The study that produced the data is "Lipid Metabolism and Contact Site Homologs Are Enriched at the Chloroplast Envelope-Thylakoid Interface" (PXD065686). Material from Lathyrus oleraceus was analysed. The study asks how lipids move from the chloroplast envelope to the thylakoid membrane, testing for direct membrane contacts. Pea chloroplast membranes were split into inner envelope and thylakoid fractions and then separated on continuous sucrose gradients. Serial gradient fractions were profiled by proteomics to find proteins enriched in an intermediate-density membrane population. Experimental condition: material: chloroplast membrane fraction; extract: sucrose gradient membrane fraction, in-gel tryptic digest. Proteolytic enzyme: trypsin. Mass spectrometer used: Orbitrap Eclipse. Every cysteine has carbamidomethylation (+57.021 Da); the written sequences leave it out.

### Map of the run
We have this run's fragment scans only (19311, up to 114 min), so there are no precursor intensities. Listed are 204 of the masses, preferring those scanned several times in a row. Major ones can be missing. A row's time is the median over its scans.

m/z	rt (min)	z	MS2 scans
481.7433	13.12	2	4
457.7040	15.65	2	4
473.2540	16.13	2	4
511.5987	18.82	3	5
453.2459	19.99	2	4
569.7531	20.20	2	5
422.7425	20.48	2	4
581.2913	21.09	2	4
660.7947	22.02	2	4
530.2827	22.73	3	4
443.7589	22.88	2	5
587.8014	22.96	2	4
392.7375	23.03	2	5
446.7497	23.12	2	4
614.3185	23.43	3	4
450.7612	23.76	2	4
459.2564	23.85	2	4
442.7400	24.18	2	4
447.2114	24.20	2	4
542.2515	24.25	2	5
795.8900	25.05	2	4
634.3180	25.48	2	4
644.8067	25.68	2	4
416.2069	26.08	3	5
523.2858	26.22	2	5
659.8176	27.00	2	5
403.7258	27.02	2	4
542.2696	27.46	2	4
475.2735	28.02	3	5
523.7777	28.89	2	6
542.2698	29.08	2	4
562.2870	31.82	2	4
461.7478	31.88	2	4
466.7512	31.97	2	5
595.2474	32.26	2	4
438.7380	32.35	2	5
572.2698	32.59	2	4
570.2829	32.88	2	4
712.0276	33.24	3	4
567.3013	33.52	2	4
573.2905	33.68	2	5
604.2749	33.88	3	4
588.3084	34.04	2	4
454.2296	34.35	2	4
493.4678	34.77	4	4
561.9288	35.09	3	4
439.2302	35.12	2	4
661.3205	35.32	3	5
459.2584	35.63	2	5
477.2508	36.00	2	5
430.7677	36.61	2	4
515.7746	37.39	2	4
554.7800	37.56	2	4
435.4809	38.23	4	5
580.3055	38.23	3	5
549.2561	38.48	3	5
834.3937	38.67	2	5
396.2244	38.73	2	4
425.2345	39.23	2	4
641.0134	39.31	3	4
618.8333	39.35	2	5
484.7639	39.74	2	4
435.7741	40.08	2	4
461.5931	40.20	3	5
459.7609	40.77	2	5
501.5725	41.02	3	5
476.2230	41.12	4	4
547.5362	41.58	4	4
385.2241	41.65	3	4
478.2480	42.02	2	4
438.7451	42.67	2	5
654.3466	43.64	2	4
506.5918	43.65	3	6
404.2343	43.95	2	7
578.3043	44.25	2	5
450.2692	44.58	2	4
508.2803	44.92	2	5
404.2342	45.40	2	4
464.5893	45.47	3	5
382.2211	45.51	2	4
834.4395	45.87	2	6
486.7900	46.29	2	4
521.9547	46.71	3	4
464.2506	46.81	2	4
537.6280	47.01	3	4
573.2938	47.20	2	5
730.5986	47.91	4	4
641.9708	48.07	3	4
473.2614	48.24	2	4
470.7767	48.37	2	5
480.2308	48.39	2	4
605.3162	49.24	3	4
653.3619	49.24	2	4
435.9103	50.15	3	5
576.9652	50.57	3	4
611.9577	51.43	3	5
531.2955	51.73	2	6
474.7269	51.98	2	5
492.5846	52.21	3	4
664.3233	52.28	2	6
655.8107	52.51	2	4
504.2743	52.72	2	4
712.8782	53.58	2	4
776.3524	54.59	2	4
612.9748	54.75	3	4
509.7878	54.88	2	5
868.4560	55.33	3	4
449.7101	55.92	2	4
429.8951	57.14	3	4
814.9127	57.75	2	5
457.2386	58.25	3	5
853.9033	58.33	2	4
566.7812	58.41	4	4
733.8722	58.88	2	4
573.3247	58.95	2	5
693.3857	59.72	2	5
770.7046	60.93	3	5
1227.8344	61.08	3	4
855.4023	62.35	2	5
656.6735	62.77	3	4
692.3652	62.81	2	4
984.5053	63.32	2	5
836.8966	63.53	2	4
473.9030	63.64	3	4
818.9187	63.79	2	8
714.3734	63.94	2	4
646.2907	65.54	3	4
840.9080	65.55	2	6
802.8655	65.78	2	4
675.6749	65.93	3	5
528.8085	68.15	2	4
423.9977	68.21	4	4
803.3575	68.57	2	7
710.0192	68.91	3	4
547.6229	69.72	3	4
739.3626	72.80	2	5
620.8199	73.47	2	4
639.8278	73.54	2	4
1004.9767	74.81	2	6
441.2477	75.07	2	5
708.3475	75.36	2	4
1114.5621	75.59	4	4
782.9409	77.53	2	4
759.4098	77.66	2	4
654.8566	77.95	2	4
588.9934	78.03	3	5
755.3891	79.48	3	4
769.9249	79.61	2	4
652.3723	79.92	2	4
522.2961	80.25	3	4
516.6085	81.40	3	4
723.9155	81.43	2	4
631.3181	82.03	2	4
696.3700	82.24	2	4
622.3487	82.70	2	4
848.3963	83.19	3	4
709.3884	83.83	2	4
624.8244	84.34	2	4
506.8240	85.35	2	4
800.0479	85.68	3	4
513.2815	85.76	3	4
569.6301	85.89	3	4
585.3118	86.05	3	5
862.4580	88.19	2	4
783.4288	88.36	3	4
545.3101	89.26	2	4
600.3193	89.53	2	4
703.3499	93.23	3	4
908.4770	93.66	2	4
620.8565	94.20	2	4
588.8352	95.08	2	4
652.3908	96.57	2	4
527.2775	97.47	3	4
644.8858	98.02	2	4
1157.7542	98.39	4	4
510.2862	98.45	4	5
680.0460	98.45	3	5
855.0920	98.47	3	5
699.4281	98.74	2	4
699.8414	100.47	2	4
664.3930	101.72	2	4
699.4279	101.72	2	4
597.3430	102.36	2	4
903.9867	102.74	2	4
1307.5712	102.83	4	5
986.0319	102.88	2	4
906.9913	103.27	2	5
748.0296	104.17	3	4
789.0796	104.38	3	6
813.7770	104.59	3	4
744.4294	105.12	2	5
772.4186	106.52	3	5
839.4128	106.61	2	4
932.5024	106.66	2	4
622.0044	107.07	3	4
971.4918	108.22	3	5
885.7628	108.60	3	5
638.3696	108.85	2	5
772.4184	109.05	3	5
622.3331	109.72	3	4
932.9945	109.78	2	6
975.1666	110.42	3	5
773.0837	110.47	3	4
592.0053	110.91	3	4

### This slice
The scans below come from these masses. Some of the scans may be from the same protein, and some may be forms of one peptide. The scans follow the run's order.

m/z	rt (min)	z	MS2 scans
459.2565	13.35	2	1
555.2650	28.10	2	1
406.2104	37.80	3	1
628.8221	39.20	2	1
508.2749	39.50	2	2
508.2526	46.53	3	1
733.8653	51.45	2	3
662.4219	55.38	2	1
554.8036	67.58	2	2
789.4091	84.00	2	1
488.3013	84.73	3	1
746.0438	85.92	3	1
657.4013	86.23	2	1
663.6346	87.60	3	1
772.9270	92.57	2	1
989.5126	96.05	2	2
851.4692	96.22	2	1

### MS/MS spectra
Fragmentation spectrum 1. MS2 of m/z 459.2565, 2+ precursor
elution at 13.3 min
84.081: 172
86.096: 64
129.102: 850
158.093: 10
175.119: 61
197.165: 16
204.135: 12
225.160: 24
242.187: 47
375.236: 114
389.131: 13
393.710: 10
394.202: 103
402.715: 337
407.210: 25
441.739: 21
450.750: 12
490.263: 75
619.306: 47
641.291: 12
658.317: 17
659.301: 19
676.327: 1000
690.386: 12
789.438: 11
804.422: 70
Top candidate: LKGEDSIR
Assignment confidence: confident
Next best: nothing close
Fragment ions:
mz,ion
676.327,y6
402.715,y7²⁺
84.081,imm. K-NH3
375.236,y3
394.202,y7-NH3²⁺
490.263,y4
804.422,y7
86.096,imm. L/I
175.119,y1
242.187,b2
619.306,y5
225.160,b2-NH3
659.301,y6-NH3
658.317,y6-H2O
389.131,int. GEDS
158.093,y1-NH3
393.710,y7-H2O²⁺

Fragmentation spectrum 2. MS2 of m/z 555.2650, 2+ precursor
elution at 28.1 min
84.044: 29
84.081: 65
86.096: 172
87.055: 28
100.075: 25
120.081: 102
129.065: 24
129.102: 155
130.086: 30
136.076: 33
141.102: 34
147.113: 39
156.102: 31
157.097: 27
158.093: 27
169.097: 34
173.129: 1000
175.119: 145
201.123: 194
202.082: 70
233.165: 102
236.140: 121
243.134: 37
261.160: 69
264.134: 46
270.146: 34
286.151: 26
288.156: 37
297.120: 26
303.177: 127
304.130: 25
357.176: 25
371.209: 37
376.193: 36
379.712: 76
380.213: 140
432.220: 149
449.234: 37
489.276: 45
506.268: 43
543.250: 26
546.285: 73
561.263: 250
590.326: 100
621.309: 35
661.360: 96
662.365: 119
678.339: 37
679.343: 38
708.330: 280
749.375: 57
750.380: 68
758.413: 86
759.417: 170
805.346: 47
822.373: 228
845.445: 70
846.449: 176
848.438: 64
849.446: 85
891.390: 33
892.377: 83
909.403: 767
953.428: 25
Top candidate: SLSNFEEQR
Assignment confidence: confident
Next best: nothing close
Fragment ions:
mz,ion
173.129,a2
909.403,y7
708.330,y5
561.263,y4
822.373,y6
201.123,b2
86.096,imm. L/I
432.220,y3
175.119,y1
303.177,y2
120.081,imm. F
892.377,y7-NH3
202.082,int. SN
805.346,y6-NH3
288.156,b3
270.146,b3-H2O
891.390,y7-H2O
84.044,imm. E-H2O
87.055,imm. N
158.093,y1-NH3
286.151,y2-NH3
543.250,y4-H2O

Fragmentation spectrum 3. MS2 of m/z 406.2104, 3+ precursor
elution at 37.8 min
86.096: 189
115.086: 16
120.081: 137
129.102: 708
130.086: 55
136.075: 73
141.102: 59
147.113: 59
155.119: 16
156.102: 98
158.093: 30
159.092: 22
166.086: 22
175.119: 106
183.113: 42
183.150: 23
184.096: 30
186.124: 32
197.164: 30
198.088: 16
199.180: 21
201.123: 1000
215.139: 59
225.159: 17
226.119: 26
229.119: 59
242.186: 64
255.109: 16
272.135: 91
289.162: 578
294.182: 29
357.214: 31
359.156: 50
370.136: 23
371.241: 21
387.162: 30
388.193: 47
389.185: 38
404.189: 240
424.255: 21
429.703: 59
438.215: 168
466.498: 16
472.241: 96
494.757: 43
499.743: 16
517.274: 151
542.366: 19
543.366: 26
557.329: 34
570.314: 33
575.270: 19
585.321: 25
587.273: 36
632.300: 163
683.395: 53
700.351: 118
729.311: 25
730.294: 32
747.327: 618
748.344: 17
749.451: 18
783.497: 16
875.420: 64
Top candidate: DILKDDIDNR
Assignment confidence: confident
Next best: nothing close
Fragment ions:
mz,ion
201.123,a2
747.327,y6
289.162,y2
404.189,y3
86.096,imm. L/I
438.215,y7²⁺
632.300,y5
517.274,y4
700.351,b6
175.119,y1
472.241,int. LKDD
272.135,y2-NH3
875.420,y7
242.186,int. LK
229.119,b2
429.703,y7-NH3²⁺
359.156,int. KDD
494.757,y8²⁺
557.329,a5
730.294,y6-NH3
357.214,int. LKD
158.093,y1-NH3
387.162,y3-NH3
585.321,b5
729.311,y6-H2O

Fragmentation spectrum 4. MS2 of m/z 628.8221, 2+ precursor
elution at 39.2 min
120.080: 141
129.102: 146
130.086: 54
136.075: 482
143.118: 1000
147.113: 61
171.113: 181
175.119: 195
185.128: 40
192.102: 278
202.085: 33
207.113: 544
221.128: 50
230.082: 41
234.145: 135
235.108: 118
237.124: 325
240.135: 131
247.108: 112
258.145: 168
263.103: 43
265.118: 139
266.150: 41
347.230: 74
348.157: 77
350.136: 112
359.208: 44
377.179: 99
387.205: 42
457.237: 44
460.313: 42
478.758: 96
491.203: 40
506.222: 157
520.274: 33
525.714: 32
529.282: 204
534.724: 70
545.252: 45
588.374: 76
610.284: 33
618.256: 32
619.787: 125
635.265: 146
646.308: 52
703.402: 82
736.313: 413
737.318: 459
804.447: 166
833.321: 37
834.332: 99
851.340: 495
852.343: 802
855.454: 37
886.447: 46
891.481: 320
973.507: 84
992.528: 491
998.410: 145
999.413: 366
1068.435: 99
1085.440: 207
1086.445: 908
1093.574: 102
Top candidate: YTTSTDQLLSK
Assignment confidence: confident
Next best: nothing close
Fragment ions:
mz,ion
992.528,y9
136.075,imm. Y
237.124,a2
891.481,y8
804.447,y7
129.102,y1-H2O
265.118,b2
234.145,y2
247.108,b2-H2O
1093.574,y10
703.402,y6
348.157,b3-H2O
588.374,y5
347.230,y3
147.113,y1
130.086,y1-NH3
460.313,y4

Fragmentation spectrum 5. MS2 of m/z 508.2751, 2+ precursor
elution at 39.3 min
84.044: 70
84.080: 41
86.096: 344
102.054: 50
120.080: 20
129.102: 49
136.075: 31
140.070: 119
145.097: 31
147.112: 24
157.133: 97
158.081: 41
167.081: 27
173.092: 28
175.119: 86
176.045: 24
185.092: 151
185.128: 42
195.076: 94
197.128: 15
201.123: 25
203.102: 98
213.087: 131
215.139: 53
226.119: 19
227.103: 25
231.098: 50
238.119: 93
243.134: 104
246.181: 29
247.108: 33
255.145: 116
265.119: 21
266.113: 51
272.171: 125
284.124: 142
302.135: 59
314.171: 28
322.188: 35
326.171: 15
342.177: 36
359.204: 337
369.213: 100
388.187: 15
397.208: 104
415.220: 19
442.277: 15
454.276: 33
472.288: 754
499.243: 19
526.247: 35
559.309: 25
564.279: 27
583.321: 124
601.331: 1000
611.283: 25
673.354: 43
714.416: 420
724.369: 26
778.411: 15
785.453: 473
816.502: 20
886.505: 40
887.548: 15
Top candidate: ETALELSPR
Assignment confidence: confident
Next best: nothing close
Fragment ions:
mz,ion
601.331,y5
472.288,y4
785.453,y7
714.416,y6
86.096,imm. L/I
359.204,y3
185.092,int. SP
284.124,b3-H2O
213.087,b2-H2O
272.171,y2
583.321,y5-H2O
255.145,y2-NH3
243.134,int. LE
397.208,b4-H2O
203.102,a2
157.133,int. AL-CO
175.119,y1
84.044,imm. E-H2O
302.135,b3
215.139,int. LE-CO
231.098,b2
102.054,a1
185.128,int. AL
886.505,y8
342.177,y3-NH3
526.247,b5-H2O
454.276,y4-H2O
145.097,int. TA-CO
173.092,int. TA
314.171,int. ALE
167.081,int. SP-H2O
201.123,int. LS
415.220,b4

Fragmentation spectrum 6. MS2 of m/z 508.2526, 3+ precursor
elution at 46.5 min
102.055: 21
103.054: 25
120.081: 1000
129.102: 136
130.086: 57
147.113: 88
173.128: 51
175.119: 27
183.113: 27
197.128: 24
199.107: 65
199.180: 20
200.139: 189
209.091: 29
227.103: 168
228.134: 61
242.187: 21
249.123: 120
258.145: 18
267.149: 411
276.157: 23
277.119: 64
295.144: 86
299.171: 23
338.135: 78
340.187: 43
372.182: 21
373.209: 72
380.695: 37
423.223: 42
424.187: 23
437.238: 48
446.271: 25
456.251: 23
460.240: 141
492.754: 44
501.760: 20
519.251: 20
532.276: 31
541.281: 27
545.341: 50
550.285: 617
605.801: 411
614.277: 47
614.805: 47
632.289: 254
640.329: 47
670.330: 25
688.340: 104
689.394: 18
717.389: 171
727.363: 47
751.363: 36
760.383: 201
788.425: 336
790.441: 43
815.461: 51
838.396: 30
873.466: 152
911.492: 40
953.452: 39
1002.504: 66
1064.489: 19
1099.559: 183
Top candidate: FFEPEIKGDSPEK
Assignment confidence: confident
Next best: nothing close
Fragment ions:
mz,ion
120.081,imm. F
550.285,y10²⁺
267.149,a2
605.801,y11-H2O²⁺
632.289,y6
760.383,y7
1099.559,y10
227.103,int. EP
873.466,y8
460.240,y4
129.102,y1-H2O
249.123,int. FE-CO
688.340,y12²⁺
147.113,y1
295.144,b2
373.209,y3
1002.504,y9
199.107,int. EP-CO
277.119,int. FE
130.086,y1-NH3
437.238,y8²⁺
614.277,y6-H2O
640.329,int. PEIKGD
614.805,y11²⁺
492.754,y9-H2O²⁺
340.187,int. PEI
380.695,y7²⁺
209.091,int. EP-H2O
541.281,y10-H2O²⁺
424.187,b3
276.157,y2
102.055,imm. E
242.187,int. IK
372.182,y7-NH3²⁺
501.760,y9²⁺
258.145,y2-H2O

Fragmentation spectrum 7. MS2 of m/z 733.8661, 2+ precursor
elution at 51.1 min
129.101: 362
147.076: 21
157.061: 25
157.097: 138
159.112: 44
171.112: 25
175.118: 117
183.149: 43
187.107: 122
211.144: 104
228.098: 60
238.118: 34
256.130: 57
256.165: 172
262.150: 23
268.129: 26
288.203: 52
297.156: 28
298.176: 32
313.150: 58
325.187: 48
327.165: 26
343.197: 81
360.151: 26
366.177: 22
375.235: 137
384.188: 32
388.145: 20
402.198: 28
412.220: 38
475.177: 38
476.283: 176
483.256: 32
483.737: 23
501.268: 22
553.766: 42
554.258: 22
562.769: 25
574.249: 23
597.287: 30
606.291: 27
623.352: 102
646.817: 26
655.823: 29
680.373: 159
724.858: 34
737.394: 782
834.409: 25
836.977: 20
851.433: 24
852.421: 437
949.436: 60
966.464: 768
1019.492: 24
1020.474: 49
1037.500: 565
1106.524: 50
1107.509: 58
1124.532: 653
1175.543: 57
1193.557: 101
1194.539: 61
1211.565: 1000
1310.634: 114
Top candidate: GVVSSANN[Deamidated]GGFTSIR
Assignment confidence: confident
Next best: nothing close
Fragment ions:
mz,ion
1211.565,y12
737.394,y7
966.464,y9
1124.532,y11
1037.500,y10
852.421,y8
129.101,a2
476.283,y4
256.165,b3
680.373,y6
157.097,b2
375.235,y3
187.107,int. VS
175.118,y1
1310.634,y13
623.352,y5
1193.557,y12-H2O
343.197,b4
1194.539,y12-NH3
949.436,y9-NH3
1107.509,y11-NH3
288.203,y2
1106.524,y11-H2O
1020.474,y10-NH3
325.187,b4-H2O
159.112,int. VS-CO
553.766,y11-H2O²⁺
412.220,b5-H2O
724.858,precursor-H2O²⁺
483.256,b6-H2O
597.287,y12-H2O²⁺
655.823,y13²⁺
606.291,y12²⁺
646.817,y13-H2O²⁺
360.151,int. SSAN
834.409,y8-H2O
562.769,y11²⁺
1019.492,y10-H2O
483.737,y9²⁺
501.268,b6
554.258,y11-NH3²⁺
388.145,int. SANN[Deamidated]

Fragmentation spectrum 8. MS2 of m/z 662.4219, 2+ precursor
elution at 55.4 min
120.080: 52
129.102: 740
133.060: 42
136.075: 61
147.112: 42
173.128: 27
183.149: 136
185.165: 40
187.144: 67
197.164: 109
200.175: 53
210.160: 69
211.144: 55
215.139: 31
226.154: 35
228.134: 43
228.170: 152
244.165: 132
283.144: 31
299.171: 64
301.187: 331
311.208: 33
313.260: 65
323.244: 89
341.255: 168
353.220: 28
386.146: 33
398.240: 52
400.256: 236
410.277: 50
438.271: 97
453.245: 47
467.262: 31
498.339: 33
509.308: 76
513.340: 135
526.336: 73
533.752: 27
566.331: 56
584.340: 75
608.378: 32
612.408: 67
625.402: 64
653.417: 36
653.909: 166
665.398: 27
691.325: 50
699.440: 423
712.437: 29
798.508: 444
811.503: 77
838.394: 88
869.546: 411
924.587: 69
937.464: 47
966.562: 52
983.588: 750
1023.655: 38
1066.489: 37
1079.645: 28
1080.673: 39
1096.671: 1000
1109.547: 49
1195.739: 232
Top candidate: KVINAVSVIVGPK
Assignment confidence: confident
Next best: nothing close
Fragment ions:
mz,ion
1096.671,y11
983.588,y10
129.102,y1-H2O
798.508,y8
699.440,y7
869.546,y9
301.187,y3
400.256,y4
1195.739,y12
341.255,b3
653.909,precursor-NH3²⁺
228.170,b2
513.340,y5
244.165,y2
438.271,b4-NH3
323.244,b3-H2O
811.503,b8
509.308,b5-NH3
526.336,b5
210.160,b2-H2O
924.587,b9
612.408,y6
313.260,a3
625.402,b6
299.171,int. INA
211.144,b2-NH3
200.175,a2
966.562,y10-NH3
398.240,int. VINA
228.134,int. IN
147.112,y1
1080.673,b11
1023.655,b10
653.417,precursor-H2O²⁺
226.154,y2-H2O
498.339,a5
608.378,b6-NH3
712.437,b7
1079.645,y11-NH3

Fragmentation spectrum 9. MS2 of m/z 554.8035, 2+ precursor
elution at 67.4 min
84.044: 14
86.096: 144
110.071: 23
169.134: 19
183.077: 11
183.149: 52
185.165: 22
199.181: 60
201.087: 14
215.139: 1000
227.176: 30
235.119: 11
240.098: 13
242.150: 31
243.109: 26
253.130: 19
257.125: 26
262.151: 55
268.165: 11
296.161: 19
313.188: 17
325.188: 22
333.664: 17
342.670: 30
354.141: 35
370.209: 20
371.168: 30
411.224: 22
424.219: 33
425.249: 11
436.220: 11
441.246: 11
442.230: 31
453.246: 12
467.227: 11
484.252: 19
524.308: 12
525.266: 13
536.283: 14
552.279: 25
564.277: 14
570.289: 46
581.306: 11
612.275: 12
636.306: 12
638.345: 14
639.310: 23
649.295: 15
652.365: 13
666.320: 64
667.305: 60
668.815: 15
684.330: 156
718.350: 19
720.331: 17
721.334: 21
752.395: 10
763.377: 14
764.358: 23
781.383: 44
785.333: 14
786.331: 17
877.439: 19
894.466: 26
Top candidate: EALQQNPIPV
Assignment confidence: confident
Next best: nothing close
Fragment ions:
mz,ion
215.139,y2
684.330,b6
86.096,imm. L/I
666.320,b6-H2O
667.305,b6-NH3
570.289,b5
781.383,b7
424.219,b4-H2O
442.230,b4
242.150,int. LQ
371.168,int. QQN
257.125,int. QQ
243.109,int. QN
894.466,b8
552.279,b5-H2O
764.358,b7-NH3
325.188,int. NPI
370.209,int. LQQ
484.252,int. LQQN
877.439,b8-NH3
296.161,b3-H2O
313.188,int. ALQ
201.087,b2
84.044,imm. E-H2O
763.377,b7-H2O
453.246,int. QNPI
441.246,int. ALQQ
183.077,b2-H2O

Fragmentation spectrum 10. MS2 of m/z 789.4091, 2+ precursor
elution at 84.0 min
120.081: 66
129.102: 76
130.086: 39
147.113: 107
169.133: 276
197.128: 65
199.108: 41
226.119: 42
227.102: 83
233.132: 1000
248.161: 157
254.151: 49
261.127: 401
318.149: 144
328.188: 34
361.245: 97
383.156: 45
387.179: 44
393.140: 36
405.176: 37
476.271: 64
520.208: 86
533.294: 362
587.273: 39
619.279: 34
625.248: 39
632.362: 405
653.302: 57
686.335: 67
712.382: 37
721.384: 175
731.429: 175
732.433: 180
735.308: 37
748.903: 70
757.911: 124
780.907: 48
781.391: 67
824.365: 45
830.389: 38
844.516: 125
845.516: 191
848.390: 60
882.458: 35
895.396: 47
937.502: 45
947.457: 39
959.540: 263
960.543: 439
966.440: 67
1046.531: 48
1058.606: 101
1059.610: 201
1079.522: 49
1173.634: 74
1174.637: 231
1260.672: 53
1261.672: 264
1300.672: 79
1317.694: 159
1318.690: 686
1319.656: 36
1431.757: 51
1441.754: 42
Top candidate: M[Oxidation]LGSDVDLVVGDITK
Assignment confidence: confident
Next best: nothing close
Fragment ions:
mz,ion
233.132,a2
632.362,y6
261.127,b2
533.294,y5
959.540,y9
731.429,y7
1317.694,y13
248.161,y2
318.149,b3
844.516,y8
147.113,y1
1058.606,y10
361.245,y3
520.208,b5
1300.672,y13-NH3
129.102,y1-H2O
1173.634,y11
197.128,b2-CH4SO
476.271,y4
1260.672,y12
254.151,b3-CH4SO
130.086,y1-NH3
405.176,b4
882.458,b9-CH4SO
619.279,b6
328.188,int. VDL

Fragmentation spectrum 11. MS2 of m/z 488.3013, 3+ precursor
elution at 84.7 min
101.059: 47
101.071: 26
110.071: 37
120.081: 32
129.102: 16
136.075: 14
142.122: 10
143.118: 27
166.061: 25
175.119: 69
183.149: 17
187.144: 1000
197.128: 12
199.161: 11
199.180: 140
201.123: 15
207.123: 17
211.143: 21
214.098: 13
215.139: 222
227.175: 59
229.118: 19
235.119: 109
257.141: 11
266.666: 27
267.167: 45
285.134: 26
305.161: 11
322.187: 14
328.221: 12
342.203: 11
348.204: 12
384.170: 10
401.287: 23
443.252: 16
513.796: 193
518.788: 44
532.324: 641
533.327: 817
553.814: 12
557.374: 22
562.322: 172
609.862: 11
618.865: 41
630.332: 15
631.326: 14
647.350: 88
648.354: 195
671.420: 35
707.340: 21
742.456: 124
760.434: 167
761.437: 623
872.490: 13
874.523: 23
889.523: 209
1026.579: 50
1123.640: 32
Top candidate: ILIPHFANGVLLR
Assignment confidence: confident
Next best: nothing close
Fragment ions:
mz,ion
889.523,y8
513.796,y9²⁺
562.322,y10²⁺
199.180,a2
742.456,y7
175.119,y1
227.175,b2
1026.579,y9
618.865,y11²⁺
110.071,imm. H
671.420,y6
1123.640,y10
120.081,imm. F
401.287,y3
557.374,y5
348.204,int. IPH
553.814,y10-NH3²⁺
Looks chimeric with: TLLDPLFR, charge 2, m/z 487.79; its peaks: b2 215.139, y2 322.187, b3 328.221, b4 443.252, y4 532.324, y5 647.350, y6 760.434

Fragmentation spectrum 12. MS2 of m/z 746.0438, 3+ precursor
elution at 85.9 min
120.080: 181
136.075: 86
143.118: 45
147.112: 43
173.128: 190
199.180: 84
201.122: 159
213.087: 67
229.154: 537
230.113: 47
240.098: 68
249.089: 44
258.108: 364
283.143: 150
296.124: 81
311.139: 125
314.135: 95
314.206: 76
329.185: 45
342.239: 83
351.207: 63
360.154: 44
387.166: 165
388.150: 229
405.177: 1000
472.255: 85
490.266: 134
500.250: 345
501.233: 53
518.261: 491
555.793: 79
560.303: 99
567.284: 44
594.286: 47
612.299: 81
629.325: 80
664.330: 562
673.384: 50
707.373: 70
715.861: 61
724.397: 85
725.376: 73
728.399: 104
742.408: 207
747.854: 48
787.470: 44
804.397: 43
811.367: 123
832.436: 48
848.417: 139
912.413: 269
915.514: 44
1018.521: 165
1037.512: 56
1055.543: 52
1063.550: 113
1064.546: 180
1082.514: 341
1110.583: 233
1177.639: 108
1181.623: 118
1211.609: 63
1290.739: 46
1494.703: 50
Top candidate: AGATTLNIPDTVGITM[Oxidation]PSEFGK
Assignment confidence: confident
Next best: nothing close
Fragment ions:
mz,ion
664.330,y6
1082.514,y10
912.413,y8
742.408,b8
120.080,imm. F
1018.521,y10-CH4SO
283.143,b4-H2O
848.417,y8-CH4SO
811.367,y7
314.135,int. PDT
724.397,b8-H2O
612.299,b7-NH3
296.124,int. PDT-H2O
629.325,b7
725.376,b8-NH3
1211.609,b13
351.207,y3
715.861,y14-CH4SO²⁺
1037.512,b11-H2O
1055.543,b11
1494.703,y14
747.854,y14²⁺
230.113,int. GAT
567.284,y5
804.397,y15²⁺
147.112,y1

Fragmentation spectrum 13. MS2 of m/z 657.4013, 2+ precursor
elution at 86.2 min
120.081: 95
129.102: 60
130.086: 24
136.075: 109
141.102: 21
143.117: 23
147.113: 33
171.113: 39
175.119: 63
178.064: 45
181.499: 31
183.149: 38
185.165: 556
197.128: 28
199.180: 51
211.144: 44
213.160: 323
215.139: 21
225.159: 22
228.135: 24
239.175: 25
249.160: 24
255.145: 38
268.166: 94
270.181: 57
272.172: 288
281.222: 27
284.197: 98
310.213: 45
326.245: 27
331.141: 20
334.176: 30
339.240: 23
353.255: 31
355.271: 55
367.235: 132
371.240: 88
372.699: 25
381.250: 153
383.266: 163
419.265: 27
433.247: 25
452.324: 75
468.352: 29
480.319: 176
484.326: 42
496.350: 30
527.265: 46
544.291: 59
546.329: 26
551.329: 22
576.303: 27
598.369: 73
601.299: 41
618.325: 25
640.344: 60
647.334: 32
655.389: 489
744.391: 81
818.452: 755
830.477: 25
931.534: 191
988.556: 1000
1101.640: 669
Top candidate: VIIGLYGNLVPR
Assignment confidence: confident
Next best: nothing close
Fragment ions:
mz,ion
988.556,y9
818.452,y7
1101.640,y10
185.165,a2
655.389,y6
213.160,b2
272.172,y2
931.534,y8
383.266,b4
136.075,imm. Y
284.197,int. IIG
371.240,y3
598.369,y5
175.119,y1
355.271,a4
310.213,int. LVP
484.326,y4
171.113,int. IG
255.145,y2-NH3
334.176,int. GLY
496.350,b5
468.352,a5
197.128,int. VP
326.245,b3
830.477,b8
228.135,int. NL
143.117,int. IG-CO
551.329,y10²⁺

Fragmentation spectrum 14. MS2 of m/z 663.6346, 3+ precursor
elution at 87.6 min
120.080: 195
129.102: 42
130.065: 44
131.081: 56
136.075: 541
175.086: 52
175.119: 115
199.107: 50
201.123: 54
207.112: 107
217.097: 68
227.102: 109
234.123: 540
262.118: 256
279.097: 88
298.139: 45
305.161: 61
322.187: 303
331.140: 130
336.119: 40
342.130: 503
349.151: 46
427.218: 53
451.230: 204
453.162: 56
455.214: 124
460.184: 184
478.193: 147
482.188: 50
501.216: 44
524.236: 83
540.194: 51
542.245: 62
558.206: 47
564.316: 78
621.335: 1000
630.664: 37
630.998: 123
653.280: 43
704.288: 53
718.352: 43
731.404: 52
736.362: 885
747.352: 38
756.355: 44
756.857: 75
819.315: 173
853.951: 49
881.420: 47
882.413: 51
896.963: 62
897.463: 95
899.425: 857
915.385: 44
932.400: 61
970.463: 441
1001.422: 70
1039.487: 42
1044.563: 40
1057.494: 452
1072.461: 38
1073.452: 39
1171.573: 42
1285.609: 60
Top candidate: NFSEPEDLSAYDGLEFR
Assignment confidence: confident
Next best: nothing close
Fragment ions:
mz,ion
621.335,y5
736.362,y6
899.425,y7
136.075,imm. Y
234.123,a2
342.130,int. PED
1057.494,y9
970.463,y8
322.187,y2
262.118,b2
451.230,y3
120.080,imm. F
460.184,b4-H2O
819.315,b7
478.193,b4
331.140,b3-H2O
455.214,int. PEDL
175.119,y1
227.102,int. EP
279.097,int. YD
564.316,y4
756.857,y13²⁺ 13C
1001.422,b9-H2O
542.245,int. PEDLS
932.400,b8
305.161,y2-NH3
1285.609,y11
201.123,int. LS
704.288,b6
199.107,int. EP-CO
881.420,y7-H2O
349.151,b3
756.355,y13²⁺
718.352,y6-H2O
1039.487,y9-H2O
336.119,int. YDG
747.352,y13-H2O²⁺
1072.461,b10-H2O

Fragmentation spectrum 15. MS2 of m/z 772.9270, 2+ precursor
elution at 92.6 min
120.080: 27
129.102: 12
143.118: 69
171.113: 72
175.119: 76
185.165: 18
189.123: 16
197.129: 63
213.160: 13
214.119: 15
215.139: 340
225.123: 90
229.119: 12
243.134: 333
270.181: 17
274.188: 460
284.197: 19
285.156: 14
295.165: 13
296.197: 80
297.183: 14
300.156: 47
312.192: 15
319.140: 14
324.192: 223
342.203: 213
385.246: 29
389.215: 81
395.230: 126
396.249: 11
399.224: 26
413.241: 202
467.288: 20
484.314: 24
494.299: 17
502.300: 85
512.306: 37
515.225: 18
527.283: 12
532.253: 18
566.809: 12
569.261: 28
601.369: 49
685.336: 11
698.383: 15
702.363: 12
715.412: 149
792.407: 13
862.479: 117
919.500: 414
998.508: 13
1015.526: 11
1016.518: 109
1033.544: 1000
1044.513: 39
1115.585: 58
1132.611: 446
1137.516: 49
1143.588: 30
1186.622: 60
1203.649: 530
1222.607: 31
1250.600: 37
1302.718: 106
Top candidate: ELVAVNGFNVLDVR
Assignment confidence: confident
Next best: nothing close
Fragment ions:
mz,ion
1033.544,y9
1203.649,y11
274.188,y2
1132.611,y10
919.500,y8
215.139,a2
243.134,b2
324.192,b3-H2O
342.203,b3
413.241,b4
715.412,y6
395.230,b4-H2O
862.479,y7
1016.518,y9-NH3
1302.718,y12
225.123,b2-H2O
502.300,y4
389.215,y3
175.119,y1
171.113,int. VA
143.118,int. VA-CO
1186.622,y11-NH3
1115.585,y10-NH3
601.369,y5
512.306,b5
385.246,a4
120.080,imm. F
484.314,a5
284.197,int. LVA
185.165,int. LV-CO
270.181,int. VAV
494.299,b5-H2O
214.119,int. VN
698.383,y6-NH3
319.140,int. NGF
285.156,int. AVN
213.160,int. LV
566.809,y10²⁺
229.119,int. LD
1015.526,y9-H2O

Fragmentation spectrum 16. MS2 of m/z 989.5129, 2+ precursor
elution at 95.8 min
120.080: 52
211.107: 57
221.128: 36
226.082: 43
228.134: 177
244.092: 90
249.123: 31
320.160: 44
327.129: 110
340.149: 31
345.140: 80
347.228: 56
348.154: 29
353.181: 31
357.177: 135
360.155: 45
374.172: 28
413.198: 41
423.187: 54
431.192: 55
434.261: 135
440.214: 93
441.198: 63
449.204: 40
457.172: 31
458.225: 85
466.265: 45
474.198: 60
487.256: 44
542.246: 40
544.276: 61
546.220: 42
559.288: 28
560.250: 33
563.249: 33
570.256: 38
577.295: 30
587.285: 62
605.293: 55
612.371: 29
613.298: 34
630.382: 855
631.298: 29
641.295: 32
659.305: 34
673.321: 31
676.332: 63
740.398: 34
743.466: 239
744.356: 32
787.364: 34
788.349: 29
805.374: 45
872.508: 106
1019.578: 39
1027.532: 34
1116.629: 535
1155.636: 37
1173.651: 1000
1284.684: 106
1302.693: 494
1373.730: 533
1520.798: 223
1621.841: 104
Top candidate: LNETFAEGPFELPVSSIK
Assignment confidence: confident
Next best: nothing close
Fragment ions:
mz,ion
1173.651,y11
630.382,y6
1116.629,y10
1373.730,y13
1302.693,y12
743.466,y7
1520.798,y14
228.134,b2
357.177,b3
434.261,y4
327.129,int. NET-H2O
872.508,y8
1284.684,y12-H2O
1621.841,y15
440.214,b4-H2O
244.092,int. NE
458.225,b4
345.140,int. NET
441.198,b4-NH3
676.332,b6
587.285,b5-H2O
211.107,b2-NH3
347.228,y3
431.192,int. EGPF
605.293,b5
120.080,imm. F
805.374,b7
320.160,int. TFA
487.256,int. PFEL
226.082,int. NE-H2O
449.204,int. ETFA
1019.578,y9
1155.636,y11-H2O
221.128,int. TF-CO
787.364,b7-H2O
659.305,b6-NH3
249.123,int. TF
340.149,b3-NH3
577.295,a5
612.371,y6-H2O
348.154,int. FAE
788.349,b7-NH3
374.172,int. PFE

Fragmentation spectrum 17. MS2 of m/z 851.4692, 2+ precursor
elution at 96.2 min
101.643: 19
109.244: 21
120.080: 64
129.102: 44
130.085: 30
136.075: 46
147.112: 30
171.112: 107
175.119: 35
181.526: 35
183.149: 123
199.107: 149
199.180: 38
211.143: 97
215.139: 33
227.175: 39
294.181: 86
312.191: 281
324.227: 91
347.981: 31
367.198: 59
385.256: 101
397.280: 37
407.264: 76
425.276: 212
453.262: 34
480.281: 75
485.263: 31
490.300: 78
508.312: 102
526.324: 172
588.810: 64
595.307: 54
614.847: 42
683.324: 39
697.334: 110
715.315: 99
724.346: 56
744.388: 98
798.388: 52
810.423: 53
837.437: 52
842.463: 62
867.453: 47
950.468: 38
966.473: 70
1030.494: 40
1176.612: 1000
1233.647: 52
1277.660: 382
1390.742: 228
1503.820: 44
Top candidate: TPILTPLELEDIGYK
Assignment confidence: confident
Next best: nothing close
Fragment ions:
mz,ion
1176.612,y10
1277.660,y11
312.191,b3
1390.742,y12
425.276,b4
526.324,b5
199.107,b2
183.149,int. PI-CO
697.334,int. PLELED
171.112,a2
508.312,b5-H2O
211.143,int. PI
324.227,int. PIL
294.181,b3-H2O
407.264,b4-H2O
480.281,y4
966.473,y8
588.810,y10²⁺
842.463,precursor-H2O²⁺
367.198,y3
724.346,y6
595.307,y5
837.437,y7
136.075,imm. Y
1503.820,y13
129.102,y1-H2O
227.175,int. IL
199.180,int. IL-CO
397.280,a4
215.139,int. LT
485.263,int. LELE
147.112,y1
130.085,y1-NH3

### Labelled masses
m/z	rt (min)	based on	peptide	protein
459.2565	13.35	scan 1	LKGEDSIR	UOS1 (Q8S4X1)
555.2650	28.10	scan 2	SLSNFEEQR	RAP domain-containing protein (A0A9D5AWW3)
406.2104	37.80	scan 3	DILKDDIDNR	RAP domain-containing protein (A0A9D5AWW3)
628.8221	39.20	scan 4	YTTSTDQLLSK	Isocitrate lyase (A0A9D4Y552)
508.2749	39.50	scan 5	ETALELSPR	Embryo defective 1273 (A0A9D4W8Z4)
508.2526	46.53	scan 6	FFEPEIKGDSPEK	UOS1 (Q8S4X1)
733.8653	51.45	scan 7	GVVSSANN[Deamidated]GGFTSIR	UOS1 (Q8S4X1)
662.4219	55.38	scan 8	KVINAVSVIVGPK	UOS1 (Q8S4X1)
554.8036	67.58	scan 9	EALQQNPIPV	UOS1 (Q8S4X1)
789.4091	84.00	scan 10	M[Oxidation]LGSDVDLVVGDITK	UOS1 (Q8S4X1)
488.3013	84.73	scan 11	ILIPHFANGVLLR	Embryo defective 1273 (A0A9D4W8Z4)
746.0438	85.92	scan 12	AGATTLNIPDTVGITM[Oxidation]PSEFGK	2-isopropylmalate synthase (A0A9D5ABN5)
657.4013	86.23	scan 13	VIIGLYGNLVPR	Cytochrome P450 monooxygenase 28 (A0A9D4YPN0)
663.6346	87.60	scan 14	NFSEPEDLSAYDGLEFR	UOS1 (Q8S4X1)
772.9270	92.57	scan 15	ELVAVNGFNVLDVR	Rhodanese-like domain-containing protein 9 (A0A9D5AYL7)
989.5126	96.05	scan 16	LNETFAEGPFELPVSSIK	UOS1 (Q8S4X1)
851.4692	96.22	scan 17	TPILTPLELEDIGYK	Isocitrate lyase (A0A9D4Y552)

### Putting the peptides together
- Scans 1, 6, 7, 8, 9, 10, 14 and 16: 8 peptides of UOS1 (Q8S4X1). These scans cover residues 186-200, 214-226, 242-254, 326-340, 343-359, 439-456, 506-513 and 611-620 of its 620 residues.
- Scans 2 and 3: 2 peptides of RAP domain-containing protein (KIW84_045151, A0A9D5AWW3). These scans cover residues 463-471 and 622-631 of its 641 residues.
- Scans 4 and 17: 2 peptides of Isocitrate lyase (KIW84_036284, A0A9D4Y552). These scans cover residues 296-310 and 366-376 of its 519 residues.
- Scans 5 and 11: 2 peptides of Embryo defective 1273 (KIW84_063013, A0A9D4W8Z4). These scans cover residues 164-172 and 205-217 of its 239 residues.